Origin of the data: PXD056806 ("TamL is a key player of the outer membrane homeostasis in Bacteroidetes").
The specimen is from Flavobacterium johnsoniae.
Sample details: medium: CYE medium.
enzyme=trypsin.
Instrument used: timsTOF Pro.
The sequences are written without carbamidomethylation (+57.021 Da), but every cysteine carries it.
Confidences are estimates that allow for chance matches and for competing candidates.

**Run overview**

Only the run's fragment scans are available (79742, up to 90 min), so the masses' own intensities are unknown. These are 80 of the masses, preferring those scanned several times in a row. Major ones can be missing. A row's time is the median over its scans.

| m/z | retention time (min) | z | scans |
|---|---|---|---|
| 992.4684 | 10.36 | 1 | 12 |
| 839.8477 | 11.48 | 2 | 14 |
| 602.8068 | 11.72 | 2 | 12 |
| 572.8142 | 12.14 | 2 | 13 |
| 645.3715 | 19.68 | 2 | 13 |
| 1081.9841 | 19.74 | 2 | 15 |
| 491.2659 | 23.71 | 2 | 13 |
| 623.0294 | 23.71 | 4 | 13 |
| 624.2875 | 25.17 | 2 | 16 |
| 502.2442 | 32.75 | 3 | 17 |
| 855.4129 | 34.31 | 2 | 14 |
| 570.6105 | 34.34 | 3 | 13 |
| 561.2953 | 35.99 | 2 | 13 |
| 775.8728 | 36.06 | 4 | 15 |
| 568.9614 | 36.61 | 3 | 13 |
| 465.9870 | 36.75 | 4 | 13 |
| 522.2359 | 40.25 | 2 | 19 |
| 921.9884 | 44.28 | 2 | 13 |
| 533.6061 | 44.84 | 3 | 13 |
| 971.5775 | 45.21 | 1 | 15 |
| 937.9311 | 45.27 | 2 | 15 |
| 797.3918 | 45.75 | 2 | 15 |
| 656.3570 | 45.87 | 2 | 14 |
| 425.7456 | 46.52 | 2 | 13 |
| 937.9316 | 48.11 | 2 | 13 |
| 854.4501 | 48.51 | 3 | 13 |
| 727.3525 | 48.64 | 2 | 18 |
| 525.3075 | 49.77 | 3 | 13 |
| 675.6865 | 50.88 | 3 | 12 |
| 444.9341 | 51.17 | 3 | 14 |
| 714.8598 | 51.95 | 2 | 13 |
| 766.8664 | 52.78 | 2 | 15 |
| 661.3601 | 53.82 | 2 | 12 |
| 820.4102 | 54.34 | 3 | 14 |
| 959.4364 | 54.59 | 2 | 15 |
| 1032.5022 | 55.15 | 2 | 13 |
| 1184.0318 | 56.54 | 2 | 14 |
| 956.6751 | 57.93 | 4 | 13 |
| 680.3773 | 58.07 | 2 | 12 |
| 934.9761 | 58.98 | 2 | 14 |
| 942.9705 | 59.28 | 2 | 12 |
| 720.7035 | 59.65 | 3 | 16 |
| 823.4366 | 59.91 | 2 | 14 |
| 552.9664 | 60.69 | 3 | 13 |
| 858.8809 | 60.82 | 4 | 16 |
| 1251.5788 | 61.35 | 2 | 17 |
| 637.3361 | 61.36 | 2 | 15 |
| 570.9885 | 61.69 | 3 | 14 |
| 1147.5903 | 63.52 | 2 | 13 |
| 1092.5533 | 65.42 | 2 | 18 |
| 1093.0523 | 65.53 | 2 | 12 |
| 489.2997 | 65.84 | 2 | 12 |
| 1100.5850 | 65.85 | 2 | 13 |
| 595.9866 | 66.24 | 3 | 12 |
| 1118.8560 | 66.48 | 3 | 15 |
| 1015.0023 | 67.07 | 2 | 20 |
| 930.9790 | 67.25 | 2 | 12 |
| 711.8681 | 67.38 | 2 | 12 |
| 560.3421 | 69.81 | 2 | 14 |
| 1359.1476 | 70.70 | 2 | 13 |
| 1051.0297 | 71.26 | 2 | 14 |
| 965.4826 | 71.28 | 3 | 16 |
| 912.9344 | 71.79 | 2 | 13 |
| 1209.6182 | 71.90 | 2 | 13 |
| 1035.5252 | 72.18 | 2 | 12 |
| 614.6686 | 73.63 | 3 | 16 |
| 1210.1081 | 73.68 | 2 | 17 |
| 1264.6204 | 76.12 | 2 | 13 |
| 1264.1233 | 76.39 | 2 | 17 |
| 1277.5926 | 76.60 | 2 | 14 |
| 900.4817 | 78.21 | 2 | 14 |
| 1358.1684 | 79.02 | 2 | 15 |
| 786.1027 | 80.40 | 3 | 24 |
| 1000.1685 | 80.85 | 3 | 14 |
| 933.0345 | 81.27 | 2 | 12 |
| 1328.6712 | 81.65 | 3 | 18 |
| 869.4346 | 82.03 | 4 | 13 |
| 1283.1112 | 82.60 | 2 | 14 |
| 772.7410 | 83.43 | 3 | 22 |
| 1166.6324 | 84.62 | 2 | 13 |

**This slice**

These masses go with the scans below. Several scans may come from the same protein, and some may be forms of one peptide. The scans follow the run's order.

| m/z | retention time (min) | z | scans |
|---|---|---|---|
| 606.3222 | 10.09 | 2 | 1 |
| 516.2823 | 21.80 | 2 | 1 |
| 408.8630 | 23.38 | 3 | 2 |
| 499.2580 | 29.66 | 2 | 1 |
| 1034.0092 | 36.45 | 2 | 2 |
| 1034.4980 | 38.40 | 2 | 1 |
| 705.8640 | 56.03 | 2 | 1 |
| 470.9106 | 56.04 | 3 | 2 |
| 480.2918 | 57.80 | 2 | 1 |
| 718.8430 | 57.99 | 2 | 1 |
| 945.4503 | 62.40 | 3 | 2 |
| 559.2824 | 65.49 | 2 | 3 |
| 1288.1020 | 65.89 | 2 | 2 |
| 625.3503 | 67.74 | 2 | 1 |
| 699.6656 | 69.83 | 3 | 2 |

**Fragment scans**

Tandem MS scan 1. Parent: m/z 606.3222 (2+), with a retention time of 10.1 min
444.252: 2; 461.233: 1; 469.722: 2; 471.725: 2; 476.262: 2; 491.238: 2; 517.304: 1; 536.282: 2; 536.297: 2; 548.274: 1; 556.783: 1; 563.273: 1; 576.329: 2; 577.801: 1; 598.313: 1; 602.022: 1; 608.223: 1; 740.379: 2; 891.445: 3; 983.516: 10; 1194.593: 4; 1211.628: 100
Matched peaks: 548.274 is y9-NH3^2 | 556.783 is y9^2 | 740.379 is y6 | 983.516 is y8 | 1211.628 is precursor
Proposed sequence: VESRPPSHFR, fairly confident, 90%
Protein: Anaerobic ribonucleoside-triphosphate reductase (Fjoh_4058, A5FCK4)

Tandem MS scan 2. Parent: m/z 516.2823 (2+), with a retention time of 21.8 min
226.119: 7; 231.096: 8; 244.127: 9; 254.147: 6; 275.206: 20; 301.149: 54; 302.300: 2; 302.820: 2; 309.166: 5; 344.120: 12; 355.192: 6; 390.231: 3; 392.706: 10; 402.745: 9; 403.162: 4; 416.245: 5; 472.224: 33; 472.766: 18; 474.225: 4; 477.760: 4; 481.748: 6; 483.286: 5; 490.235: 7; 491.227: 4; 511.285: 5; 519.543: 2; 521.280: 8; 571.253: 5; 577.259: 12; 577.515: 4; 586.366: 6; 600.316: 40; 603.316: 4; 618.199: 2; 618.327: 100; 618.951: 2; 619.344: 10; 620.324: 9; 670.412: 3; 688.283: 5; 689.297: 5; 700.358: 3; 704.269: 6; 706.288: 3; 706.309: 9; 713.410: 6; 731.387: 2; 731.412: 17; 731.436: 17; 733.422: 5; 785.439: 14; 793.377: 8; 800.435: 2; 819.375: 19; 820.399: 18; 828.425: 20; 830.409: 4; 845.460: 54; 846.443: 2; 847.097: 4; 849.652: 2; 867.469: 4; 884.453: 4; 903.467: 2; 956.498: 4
Matched peaks: 244.127 is int DK | 275.206 is y2 | 301.149 is b3 | 390.231 is y3 | 472.224 is int PMDK | 472.766 is y8^2 | 511.285 is b5 | 521.280 is y4 | 600.316 is y5-H2O | 618.327 is y5 | 713.410 is y6-H2O | 731.412 is y6 | 828.425 is y7-NH3 | 845.460 is y7
Proposed sequence: SVNLPMDKK, confident, 99%
Protein: Anaerobic ribonucleoside-triphosphate reductase (Fjoh_4058, A5FCK4)

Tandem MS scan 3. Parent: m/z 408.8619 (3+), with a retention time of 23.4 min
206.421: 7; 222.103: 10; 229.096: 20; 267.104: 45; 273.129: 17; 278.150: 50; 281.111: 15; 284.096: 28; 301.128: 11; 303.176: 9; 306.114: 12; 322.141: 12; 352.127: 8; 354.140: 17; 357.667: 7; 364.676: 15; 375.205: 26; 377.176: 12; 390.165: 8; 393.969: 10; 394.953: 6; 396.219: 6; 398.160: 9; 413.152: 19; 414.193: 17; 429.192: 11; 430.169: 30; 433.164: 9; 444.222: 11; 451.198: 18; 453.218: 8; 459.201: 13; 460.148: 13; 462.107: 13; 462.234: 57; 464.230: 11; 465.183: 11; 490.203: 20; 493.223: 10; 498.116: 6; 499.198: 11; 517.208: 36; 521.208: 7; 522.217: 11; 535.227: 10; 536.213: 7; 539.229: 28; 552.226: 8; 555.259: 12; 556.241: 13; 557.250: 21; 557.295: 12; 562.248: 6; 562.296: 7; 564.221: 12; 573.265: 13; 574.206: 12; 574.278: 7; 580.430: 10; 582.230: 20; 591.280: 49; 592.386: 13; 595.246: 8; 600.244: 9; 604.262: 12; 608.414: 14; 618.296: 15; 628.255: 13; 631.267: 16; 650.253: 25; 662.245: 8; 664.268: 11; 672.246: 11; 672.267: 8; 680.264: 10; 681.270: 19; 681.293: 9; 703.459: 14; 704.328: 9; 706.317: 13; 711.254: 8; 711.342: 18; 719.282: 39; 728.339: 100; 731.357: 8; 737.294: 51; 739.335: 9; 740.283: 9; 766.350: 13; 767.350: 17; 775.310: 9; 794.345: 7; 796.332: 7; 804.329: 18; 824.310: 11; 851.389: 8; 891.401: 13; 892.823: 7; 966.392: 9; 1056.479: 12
Matched peaks: 278.150 is y2 | 354.140 is int HES | 364.676 is y6^2 | 375.205 is y3 | 430.169 is int YHE | 444.222 is y4-H2O | 462.234 is y4 | 556.241 is y9^2 | 573.265 is y5-H2O | 591.280 is y5 | 728.339 is y6 | 891.401 is y7
Proposed sequence: LGYYHESPMK, confident, 99%
Protein: Type IX secretion system protein PorV domain-containing protein (SAMN05444388_101379, A0A1M5GEL9)

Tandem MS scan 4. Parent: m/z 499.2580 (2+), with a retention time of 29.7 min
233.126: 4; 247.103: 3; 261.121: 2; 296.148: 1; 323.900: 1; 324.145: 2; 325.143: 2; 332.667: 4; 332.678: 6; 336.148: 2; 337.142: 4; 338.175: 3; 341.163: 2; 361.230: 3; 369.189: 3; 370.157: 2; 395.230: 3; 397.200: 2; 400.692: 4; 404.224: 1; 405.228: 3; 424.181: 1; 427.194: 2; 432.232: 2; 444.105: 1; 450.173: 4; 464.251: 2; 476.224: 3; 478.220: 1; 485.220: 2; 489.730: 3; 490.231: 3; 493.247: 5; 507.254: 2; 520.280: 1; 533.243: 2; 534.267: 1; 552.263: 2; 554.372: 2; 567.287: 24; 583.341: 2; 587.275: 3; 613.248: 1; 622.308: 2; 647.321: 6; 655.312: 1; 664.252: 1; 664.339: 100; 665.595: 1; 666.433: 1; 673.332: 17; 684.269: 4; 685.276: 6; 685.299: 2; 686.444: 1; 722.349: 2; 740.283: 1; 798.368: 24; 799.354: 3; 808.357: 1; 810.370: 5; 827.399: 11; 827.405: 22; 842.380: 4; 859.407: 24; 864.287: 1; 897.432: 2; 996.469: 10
Matched peaks: 233.126 is int YP-CO | 261.121 is int YP | 332.678 is y5^2 | 404.224 is y3 | 490.231 is int PYTQ | 567.287 is y4 | 664.339 is y5 | 810.370 is y6-NH3 | 827.405 is y6
Proposed sequence: GLYPYTQR, confident, 99%
Protein: Anaerobic ribonucleoside-triphosphate reductase (Fjoh_4058, A5FCK4)

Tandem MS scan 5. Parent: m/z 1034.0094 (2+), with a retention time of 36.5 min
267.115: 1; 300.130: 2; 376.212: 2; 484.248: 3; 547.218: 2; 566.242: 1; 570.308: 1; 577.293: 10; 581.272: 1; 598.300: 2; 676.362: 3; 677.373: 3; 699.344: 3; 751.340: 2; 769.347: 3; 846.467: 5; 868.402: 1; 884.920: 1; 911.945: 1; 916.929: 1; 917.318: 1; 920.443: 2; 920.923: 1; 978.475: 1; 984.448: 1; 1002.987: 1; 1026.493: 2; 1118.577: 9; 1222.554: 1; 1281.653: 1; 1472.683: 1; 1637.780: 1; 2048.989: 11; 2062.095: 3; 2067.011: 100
Matched peaks: 300.130 is int NAN | 376.212 is y4 | 484.248 is b5 | 577.293 is y6 | 581.272 is b6-NH3 | 598.300 is b6 | 676.362 is y7 | 699.344 is b7 | 769.347 is b8-NH3 | 846.467 is y9 | 884.920 is y18^2 | 911.945 is y19-NH3^2 | 920.443 is y19^2 | 1118.577 is y12 | 1281.653 is y13 | 1637.780 is y17-NH3 | 2067.011 is precursor
Proposed sequence: INANANTSYSNAGLVSNTAGK, confident, 99%
Protein: Anaerobic ribonucleoside-triphosphate reductase (Fjoh_4058, A5FCK4)

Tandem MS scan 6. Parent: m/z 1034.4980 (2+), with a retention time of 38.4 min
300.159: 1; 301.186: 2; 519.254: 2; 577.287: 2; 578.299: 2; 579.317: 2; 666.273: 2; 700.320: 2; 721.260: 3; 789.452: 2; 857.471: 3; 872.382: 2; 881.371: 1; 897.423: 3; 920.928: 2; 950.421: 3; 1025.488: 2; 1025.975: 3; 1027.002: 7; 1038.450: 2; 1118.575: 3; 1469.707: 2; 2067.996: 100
Matched peaks: 577.287 is y6 | 700.320 is b7 | 789.452 is y8 | 920.928 is y19^2 | 950.421 is b9 | 1025.488 is precursor-H2O^2 | 1025.975 is precursor-NH3^2 | 1118.575 is y12 | 1469.707 is y15
Proposed sequence: INAN(deam)ANTSYSNAGLVSNTAGK, doubtful, 35%; else INANAN(deam)TSYSNAGLVSNTAGK, doubtful, 25%; else IN(deam)ANANTSYSNAGLVSNTAGK, doubtful, 25%
The site of the modification is ambiguous.
Protein: Anaerobic ribonucleoside-triphosphate reductase (Fjoh_4058, A5FCK4)

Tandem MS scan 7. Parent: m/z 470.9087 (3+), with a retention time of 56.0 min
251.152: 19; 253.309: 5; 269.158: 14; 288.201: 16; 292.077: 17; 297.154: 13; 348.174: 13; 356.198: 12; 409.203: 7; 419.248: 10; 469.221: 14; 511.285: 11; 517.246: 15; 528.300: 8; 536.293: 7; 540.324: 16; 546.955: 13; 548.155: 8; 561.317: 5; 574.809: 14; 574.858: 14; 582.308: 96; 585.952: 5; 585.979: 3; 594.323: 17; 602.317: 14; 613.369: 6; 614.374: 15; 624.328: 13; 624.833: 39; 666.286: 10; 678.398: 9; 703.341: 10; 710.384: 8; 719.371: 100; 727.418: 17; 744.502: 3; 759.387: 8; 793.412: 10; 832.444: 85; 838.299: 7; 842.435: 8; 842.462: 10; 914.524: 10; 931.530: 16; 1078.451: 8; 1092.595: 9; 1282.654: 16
Matched peaks: 251.152 is int LH | 469.221 is y3 | 536.293 is y9-H2O^2 | 582.308 is y4 | 624.328 is y11^2 | 719.371 is y5 | 832.444 is y6 | 931.530 is y7
Proposed sequence: YTGGTVLHLYMR, confident, 99%
Protein: Anaerobic ribonucleoside-triphosphate reductase (Fjoh_4058, A5FCK4)

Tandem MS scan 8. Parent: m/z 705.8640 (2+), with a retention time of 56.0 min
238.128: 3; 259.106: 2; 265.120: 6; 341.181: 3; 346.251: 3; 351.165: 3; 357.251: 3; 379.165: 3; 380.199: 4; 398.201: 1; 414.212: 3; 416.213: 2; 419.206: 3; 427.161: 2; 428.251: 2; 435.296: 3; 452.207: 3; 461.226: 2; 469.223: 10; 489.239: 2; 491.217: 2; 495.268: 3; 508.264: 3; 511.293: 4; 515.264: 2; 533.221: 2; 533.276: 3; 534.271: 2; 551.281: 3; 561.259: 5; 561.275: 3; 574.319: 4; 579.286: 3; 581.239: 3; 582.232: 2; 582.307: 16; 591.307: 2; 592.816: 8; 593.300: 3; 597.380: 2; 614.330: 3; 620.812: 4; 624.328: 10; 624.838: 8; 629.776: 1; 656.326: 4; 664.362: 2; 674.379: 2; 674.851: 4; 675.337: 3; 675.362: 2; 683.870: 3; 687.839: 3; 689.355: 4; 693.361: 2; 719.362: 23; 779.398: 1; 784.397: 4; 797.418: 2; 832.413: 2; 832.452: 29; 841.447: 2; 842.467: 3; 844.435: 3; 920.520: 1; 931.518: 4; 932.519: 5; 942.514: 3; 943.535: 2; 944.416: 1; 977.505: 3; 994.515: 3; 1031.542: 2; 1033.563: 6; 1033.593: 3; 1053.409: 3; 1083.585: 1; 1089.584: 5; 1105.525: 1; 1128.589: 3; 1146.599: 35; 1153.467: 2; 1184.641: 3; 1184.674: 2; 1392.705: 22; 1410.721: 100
The same neutral mass as scan 7, at another charge and at about the same time. Recurring here: scan 7's y3, y4, y5, y6, y7 and y11^2.
Matched peaks: 265.120 is b2 | 351.165 is a4 | 379.165 is b4 | 414.212 is int HLY | 469.223 is y3 | 508.264 is y8-NH3^2 | 551.281 is a6 | 561.259 is b6-H2O | 579.286 is b6 | 582.307 is y4 | 624.328 is y11^2 | 719.362 is y5 | 832.452 is y6 | 931.518 is y7 | 942.514 is b9 | 1089.584 is y9 | 1128.589 is y10-H2O | 1146.599 is y10 | 1410.721 is precursor
Proposed sequence: YTGGTVLHLYMR, confident, 99%
Protein: Anaerobic ribonucleoside-triphosphate reductase (Fjoh_4058, A5FCK4)

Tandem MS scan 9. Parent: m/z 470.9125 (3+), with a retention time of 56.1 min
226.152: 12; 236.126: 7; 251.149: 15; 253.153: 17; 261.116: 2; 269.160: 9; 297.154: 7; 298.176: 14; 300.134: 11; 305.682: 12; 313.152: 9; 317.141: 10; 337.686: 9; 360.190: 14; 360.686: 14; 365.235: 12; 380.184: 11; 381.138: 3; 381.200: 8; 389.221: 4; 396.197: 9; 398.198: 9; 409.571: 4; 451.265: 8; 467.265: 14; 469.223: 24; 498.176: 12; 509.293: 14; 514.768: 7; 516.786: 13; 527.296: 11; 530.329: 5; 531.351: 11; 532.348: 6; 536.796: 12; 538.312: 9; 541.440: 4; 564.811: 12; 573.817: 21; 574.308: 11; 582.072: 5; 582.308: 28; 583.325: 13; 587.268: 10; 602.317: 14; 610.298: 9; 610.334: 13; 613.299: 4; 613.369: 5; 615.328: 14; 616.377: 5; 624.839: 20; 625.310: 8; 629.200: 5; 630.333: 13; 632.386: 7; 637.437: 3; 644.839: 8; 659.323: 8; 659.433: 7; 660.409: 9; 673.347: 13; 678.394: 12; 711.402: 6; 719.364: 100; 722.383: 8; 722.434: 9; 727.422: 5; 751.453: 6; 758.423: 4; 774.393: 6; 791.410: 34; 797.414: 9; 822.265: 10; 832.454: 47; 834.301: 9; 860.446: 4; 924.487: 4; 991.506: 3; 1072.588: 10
Same neutral mass as scan 8, in a different charge state and at about the same time. Recurring here: that scan's y3, y4, y5 and y6.
Matched peaks: 360.190 is y5^2 | 451.265 is int TVLH | 469.223 is y3 | 516.786 is y8^2 | 527.296 is int LHLY | 564.811 is y10-H2O^2 | 573.817 is y10^2 | 582.308 is y4 | 615.328 is y11-H2O^2 | 719.364 is y5 | 832.454 is y6 | 924.487 is b9-H2O
Proposed sequence: YTGGTVLHLYMR, confident, 99%
Protein: Anaerobic ribonucleoside-triphosphate reductase (Fjoh_4058, A5FCK4)

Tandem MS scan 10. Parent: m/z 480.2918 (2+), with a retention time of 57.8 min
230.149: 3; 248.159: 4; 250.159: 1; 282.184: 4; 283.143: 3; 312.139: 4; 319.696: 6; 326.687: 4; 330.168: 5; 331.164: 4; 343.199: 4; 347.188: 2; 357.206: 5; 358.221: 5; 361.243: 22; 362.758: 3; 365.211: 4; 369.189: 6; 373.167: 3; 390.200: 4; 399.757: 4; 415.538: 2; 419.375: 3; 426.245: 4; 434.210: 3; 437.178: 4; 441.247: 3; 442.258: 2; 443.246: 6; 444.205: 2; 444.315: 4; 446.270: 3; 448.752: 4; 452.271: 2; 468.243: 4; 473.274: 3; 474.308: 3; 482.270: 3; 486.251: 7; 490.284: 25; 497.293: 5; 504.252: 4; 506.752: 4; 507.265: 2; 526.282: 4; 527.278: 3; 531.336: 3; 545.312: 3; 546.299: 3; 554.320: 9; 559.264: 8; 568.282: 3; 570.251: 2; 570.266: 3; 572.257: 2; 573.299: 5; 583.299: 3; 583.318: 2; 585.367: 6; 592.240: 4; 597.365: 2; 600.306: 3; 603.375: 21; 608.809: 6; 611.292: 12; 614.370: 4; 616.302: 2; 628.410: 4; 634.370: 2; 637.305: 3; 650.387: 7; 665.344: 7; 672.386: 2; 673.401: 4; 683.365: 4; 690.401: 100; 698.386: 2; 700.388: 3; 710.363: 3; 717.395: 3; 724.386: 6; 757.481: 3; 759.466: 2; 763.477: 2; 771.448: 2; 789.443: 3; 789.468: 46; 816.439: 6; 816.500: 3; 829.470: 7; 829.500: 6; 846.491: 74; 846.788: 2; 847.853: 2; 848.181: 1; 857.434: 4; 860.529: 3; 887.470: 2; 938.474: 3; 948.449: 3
Matched peaks: 230.149 is y2-H2O | 248.159 is y2 | 330.168 is int SLE | 361.243 is y3 | 443.246 is int SLEL | 490.284 is y4 | 603.375 is y5 | 672.386 is y6-H2O | 690.401 is y6 | 789.468 is y7 | 829.470 is y8-NH3 | 846.491 is y8
Proposed sequence: LGVSLELTK, confident, 99%
Protein: Type IX secretion system protein PorV domain-containing protein (SAMN05444388_101379, A0A1M5GEL9)

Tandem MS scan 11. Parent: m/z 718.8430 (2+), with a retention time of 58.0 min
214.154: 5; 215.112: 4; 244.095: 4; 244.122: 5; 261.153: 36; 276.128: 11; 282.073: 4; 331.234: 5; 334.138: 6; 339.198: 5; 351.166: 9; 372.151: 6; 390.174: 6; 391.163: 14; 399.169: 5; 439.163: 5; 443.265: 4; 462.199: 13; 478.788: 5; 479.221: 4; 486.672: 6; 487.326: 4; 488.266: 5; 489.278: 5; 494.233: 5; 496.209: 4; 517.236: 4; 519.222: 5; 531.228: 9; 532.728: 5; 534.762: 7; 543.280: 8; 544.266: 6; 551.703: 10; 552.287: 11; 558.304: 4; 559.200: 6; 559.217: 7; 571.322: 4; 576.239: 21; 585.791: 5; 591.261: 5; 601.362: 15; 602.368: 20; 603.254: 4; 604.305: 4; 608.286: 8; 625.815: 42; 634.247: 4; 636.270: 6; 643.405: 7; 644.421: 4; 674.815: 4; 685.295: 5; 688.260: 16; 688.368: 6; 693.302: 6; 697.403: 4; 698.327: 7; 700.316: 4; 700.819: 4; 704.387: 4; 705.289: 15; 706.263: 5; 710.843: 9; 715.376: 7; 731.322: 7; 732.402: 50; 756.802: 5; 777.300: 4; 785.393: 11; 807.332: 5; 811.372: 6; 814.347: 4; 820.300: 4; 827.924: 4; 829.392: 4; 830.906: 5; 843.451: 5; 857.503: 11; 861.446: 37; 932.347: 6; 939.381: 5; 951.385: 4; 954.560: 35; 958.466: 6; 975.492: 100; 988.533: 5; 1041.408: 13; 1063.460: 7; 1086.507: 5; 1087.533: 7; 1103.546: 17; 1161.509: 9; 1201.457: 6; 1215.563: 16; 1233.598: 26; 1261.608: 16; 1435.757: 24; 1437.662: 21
Matched peaks: 261.153 is y2 | 334.138 is b3 | 372.151 is int QNE | 390.174 is int FQN | 391.163 is int DFQ | 462.199 is b4 | 487.326 is y4 | 519.222 is int FQNE | 543.280 is y9-H2O^2 | 552.287 is y9^2 | 559.217 is b5-NH3 | 576.239 is b5 | 601.362 is y5 | 625.815 is y10^2 | 674.815 is y11-NH3^2 | 688.260 is b6-NH3 | 705.289 is b6 | 715.376 is y6-NH3 | 732.402 is y6 | 843.451 is y7-H2O | 861.446 is y7 | 932.347 is b8-H2O | 958.466 is y8-NH3 | 975.492 is y8 | 1063.460 is b9 | 1086.507 is y9-NH3 | 1103.546 is y9 | 1233.598 is y10-NH3
Proposed sequence: ADFQNEMNLINK, confident, 99%
Protein: Anaerobic ribonucleoside-triphosphate reductase (Fjoh_4058, A5FCK4)

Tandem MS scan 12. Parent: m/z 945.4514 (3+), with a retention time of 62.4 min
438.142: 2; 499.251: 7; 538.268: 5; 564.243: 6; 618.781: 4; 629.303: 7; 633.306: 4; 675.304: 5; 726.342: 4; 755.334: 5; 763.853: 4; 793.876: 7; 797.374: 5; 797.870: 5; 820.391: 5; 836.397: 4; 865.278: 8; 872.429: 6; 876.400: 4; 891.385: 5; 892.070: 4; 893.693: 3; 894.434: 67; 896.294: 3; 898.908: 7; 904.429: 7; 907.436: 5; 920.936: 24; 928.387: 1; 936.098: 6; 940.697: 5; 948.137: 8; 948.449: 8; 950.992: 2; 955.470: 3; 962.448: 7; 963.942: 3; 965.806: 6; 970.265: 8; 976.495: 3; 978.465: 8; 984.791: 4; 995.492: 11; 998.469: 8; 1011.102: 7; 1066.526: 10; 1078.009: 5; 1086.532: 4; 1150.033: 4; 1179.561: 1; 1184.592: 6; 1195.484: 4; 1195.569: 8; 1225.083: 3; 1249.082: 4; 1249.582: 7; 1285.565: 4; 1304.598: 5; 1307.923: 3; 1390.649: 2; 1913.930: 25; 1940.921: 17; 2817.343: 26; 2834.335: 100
Matched peaks: 726.342 is y6 | 755.334 is b13-NH3^2 | 763.853 is b13^2 | 797.374 is y7 | 820.391 is b14^2 | 876.400 is b15-NH3^2 | 894.434 is y8 | 962.448 is b17-NH3^2 | 978.465 is y9-NH3 | 995.492 is y9 | 1066.526 is y10 | 1150.033 is y21^2 | 1195.569 is y11 | 1249.082 is b23^2 | 1249.582 is b11 | 1940.921 is b17 | 2834.335 is precursor
Proposed sequence: MKEFQAETGNLYNLEATPAEGTTYR, fairly confident, 90%
Protein: Anaerobic ribonucleoside-triphosphate reductase (Fjoh_4058, A5FCK4)

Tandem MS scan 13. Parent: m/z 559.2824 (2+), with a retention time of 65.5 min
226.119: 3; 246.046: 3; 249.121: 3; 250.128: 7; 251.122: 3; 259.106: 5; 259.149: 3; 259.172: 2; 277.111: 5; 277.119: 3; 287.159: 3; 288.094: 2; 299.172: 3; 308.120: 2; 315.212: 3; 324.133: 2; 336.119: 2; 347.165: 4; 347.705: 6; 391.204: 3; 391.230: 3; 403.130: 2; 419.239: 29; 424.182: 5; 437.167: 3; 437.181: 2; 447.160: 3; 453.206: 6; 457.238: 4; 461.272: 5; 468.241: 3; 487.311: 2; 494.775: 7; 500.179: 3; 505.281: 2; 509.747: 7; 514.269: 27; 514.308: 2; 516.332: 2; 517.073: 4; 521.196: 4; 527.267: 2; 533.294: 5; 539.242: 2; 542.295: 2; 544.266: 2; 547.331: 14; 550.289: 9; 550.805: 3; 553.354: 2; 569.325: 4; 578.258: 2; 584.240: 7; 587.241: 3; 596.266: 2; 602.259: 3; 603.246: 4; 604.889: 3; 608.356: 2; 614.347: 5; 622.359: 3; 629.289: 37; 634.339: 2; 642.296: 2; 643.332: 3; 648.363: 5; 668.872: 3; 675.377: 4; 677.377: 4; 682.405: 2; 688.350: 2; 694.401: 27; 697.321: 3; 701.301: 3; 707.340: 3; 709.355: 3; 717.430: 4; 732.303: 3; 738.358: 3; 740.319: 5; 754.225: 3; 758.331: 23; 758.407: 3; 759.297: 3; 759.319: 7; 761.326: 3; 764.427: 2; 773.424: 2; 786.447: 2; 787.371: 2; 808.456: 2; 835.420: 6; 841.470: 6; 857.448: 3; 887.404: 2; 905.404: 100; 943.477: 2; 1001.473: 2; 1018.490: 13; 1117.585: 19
Matched peaks: 249.121 is y4-NH3^2 | 336.119 is int N(deam)GY | 453.206 is y7^2 | 457.238 is y3 | 509.747 is y8^2 | 514.269 is y4 | 629.289 is y5 | 740.319 is y6-H2O | 758.331 is y6 | 887.404 is y7-H2O | 905.404 is y7 | 1001.473 is y8-NH3 | 1018.490 is y8
Proposed sequence: VLFEN(deam)GYFK, confident, 99%
Protein: Anaerobic ribonucleoside-triphosphate reductase (Fjoh_4058, A5FCK4)

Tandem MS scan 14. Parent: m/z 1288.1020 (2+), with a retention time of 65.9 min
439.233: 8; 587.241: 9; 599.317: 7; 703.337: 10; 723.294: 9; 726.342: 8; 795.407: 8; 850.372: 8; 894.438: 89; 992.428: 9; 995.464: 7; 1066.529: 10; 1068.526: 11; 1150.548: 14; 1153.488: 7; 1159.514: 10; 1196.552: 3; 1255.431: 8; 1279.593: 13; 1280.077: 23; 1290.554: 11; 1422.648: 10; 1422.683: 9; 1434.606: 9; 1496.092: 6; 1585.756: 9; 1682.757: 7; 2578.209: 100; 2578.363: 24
Compared with scan 12, the neutral mass is about 259.14 Da lighter. The peaks in common include that scan's y6, y8 and y10.
Matched peaks: 439.233 is y3 | 587.241 is b5-H2O | 703.337 is y13-NH3^2 | 726.342 is y6 | 894.438 is y8 | 995.464 is y9 | 1066.529 is y10 | 1279.593 is precursor-NH3^2 | 1422.683 is y13 | 1585.756 is y14
Proposed sequence: EFQAETGNLYNLEATPAEGTTYR, fairly confident, 90%
Protein: Anaerobic ribonucleoside-triphosphate reductase (Fjoh_4058, A5FCK4)

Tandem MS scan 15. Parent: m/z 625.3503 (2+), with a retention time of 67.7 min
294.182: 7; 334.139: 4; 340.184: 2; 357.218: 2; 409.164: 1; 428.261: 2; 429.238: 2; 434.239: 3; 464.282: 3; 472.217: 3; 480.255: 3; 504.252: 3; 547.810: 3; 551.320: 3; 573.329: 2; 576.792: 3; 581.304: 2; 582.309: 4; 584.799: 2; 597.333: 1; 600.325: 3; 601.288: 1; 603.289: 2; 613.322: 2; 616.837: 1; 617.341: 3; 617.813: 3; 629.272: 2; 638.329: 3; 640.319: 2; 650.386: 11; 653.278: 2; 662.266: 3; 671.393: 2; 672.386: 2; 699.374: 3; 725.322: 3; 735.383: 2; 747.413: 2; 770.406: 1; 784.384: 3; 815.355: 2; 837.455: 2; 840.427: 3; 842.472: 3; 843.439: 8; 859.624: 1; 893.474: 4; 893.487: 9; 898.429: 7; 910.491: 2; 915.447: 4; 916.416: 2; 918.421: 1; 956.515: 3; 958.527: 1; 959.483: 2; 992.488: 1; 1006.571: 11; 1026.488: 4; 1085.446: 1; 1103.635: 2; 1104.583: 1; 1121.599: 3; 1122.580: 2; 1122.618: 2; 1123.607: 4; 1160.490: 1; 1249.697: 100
Matched peaks: 294.182 is y2 | 340.184 is b3-NH3 | 357.218 is b3 | 464.282 is y4 | 472.217 is int DIGW | 551.320 is y5 | 582.309 is b5-H2O | 600.325 is b5 | 616.837 is precursor-NH3^2 | 650.386 is y6 | 699.374 is b6 | 843.439 is b8 | 893.487 is y8 | 956.515 is b9 | 1006.571 is y9 | 1104.583 is y10-NH3 | 1121.599 is y10 | 1249.697 is precursor
Proposed sequence: KDIGWVSGIFK, confident, 99%
Protein: Type IX secretion system protein PorV domain-containing protein (SAMN05444388_101379, A0A1M5GEL9)

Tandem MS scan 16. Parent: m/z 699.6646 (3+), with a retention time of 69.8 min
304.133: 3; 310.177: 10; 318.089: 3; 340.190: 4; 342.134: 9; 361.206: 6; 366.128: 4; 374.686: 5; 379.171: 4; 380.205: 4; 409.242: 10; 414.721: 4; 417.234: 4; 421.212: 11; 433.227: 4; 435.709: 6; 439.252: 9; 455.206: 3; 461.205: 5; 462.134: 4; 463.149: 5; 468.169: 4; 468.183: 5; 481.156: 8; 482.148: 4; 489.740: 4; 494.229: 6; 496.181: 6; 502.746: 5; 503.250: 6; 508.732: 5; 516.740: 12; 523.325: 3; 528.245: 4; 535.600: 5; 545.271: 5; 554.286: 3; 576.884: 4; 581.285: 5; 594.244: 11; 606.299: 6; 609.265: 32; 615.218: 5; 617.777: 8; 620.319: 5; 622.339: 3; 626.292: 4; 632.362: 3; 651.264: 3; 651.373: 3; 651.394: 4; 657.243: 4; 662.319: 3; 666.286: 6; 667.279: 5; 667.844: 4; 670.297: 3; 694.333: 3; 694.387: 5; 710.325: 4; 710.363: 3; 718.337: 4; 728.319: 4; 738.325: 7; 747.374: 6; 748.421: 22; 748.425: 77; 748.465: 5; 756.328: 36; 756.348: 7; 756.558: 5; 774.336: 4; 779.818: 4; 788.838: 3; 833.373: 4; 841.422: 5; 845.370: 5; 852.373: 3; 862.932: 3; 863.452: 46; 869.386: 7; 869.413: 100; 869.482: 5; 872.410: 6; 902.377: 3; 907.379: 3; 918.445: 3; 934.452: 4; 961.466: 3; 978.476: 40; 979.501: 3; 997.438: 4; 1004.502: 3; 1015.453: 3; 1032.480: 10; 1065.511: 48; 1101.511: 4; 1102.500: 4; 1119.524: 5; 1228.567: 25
Matched peaks: 310.177 is y2 | 340.190 is int PEL | 366.128 is int YSD | 409.242 is y3 | 468.183 is a4 | 481.156 is int YSDD | 489.740 is y8^2 | 496.181 is b4 | 516.740 is b8^2 | 609.265 is b5 | 617.777 is b10^2 | 651.373 is y5 | 662.319 is y11-H2O^2 | 666.286 is b11-H2O^2 | 738.325 is b6-H2O | 748.425 is y6 | 756.328 is b6 | 779.818 is b13-NH3^2 | 841.422 is a7 | 852.373 is b7-NH3 | 863.452 is y7 | 869.413 is b7 | 934.452 is y15^2 | 961.466 is y8-NH3 | 978.476 is y8 | 1015.453 is b8-NH3 | 1032.480 is b8 | 1065.511 is y9 | 1101.511 is b9-H2O | 1102.500 is b9-NH3 | 1119.524 is b9 | 1228.567 is y10
Proposed sequence: NDEHLFLYSDDPELVYK, confident, 99%
Protein: Anaerobic ribonucleoside-triphosphate reductase (Fjoh_4058, A5FCK4)

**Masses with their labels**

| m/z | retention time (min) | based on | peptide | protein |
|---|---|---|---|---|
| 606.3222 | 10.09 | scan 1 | VESRPPSHFR | Anaerobic ribonucleoside-triphosphate reductase (A5FCK4) |
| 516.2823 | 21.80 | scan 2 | SVNLPMDKK | Anaerobic ribonucleoside-triphosphate reductase (A5FCK4) |
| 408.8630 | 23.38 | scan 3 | LGYYHESPMK | Type IX secretion system protein PorV domain-containing protein (A0A1M5GEL9) |
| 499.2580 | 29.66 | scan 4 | GLYPYTQR | Anaerobic ribonucleoside-triphosphate reductase (A5FCK4) |
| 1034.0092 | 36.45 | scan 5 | INANANTSYSNAGLVSNTAGK | Anaerobic ribonucleoside-triphosphate reductase (A5FCK4) |
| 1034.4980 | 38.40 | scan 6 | INAN(deam)ANTSYSNAGLVSNTAGK (site uncertain) | Anaerobic ribonucleoside-triphosphate reductase (A5FCK4) |
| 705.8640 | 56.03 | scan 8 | YTGGTVLHLYMR | Anaerobic ribonucleoside-triphosphate reductase (A5FCK4) |
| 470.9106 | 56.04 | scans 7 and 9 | YTGGTVLHLYMR | Anaerobic ribonucleoside-triphosphate reductase (A5FCK4) |
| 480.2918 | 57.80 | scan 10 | LGVSLELTK | Type IX secretion system protein PorV domain-containing protein (A0A1M5GEL9) |
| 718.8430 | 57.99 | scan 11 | ADFQNEMNLINK | Anaerobic ribonucleoside-triphosphate reductase (A5FCK4) |
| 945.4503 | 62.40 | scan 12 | MKEFQAETGNLYNLEATPAEGTTYR | Anaerobic ribonucleoside-triphosphate reductase (A5FCK4) |
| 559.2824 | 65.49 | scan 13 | VLFEN(deam)GYFK | Anaerobic ribonucleoside-triphosphate reductase (A5FCK4) |
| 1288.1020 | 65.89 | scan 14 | EFQAETGNLYNLEATPAEGTTYR | Anaerobic ribonucleoside-triphosphate reductase (A5FCK4) |
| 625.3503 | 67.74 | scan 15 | KDIGWVSGIFK | Type IX secretion system protein PorV domain-containing protein (A0A1M5GEL9) |
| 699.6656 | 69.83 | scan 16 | NDEHLFLYSDDPELVYK | Anaerobic ribonucleoside-triphosphate reductase (A5FCK4) |

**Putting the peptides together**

- Scans 1, 2, 4, 5, 6, 7, 8, 9, 11, 12, 13, 14 and 16: 10 peptides of Anaerobic ribonucleoside-triphosphate reductase (Fjoh_4058, A5FCK4). These scans cover residues 30-38, 65-73, 119-139, 195-204, 291-307, 322-333, 493-500, 551-575 and 626-637 of its 707 residues.
- Scans 3, 10 and 15: 3 peptides of Type IX secretion system protein PorV domain-containing protein (SAMN05444388_101379, A0A1M5GEL9). These scans cover residues 247-255, 296-306 and 340-349 of its 402 residues.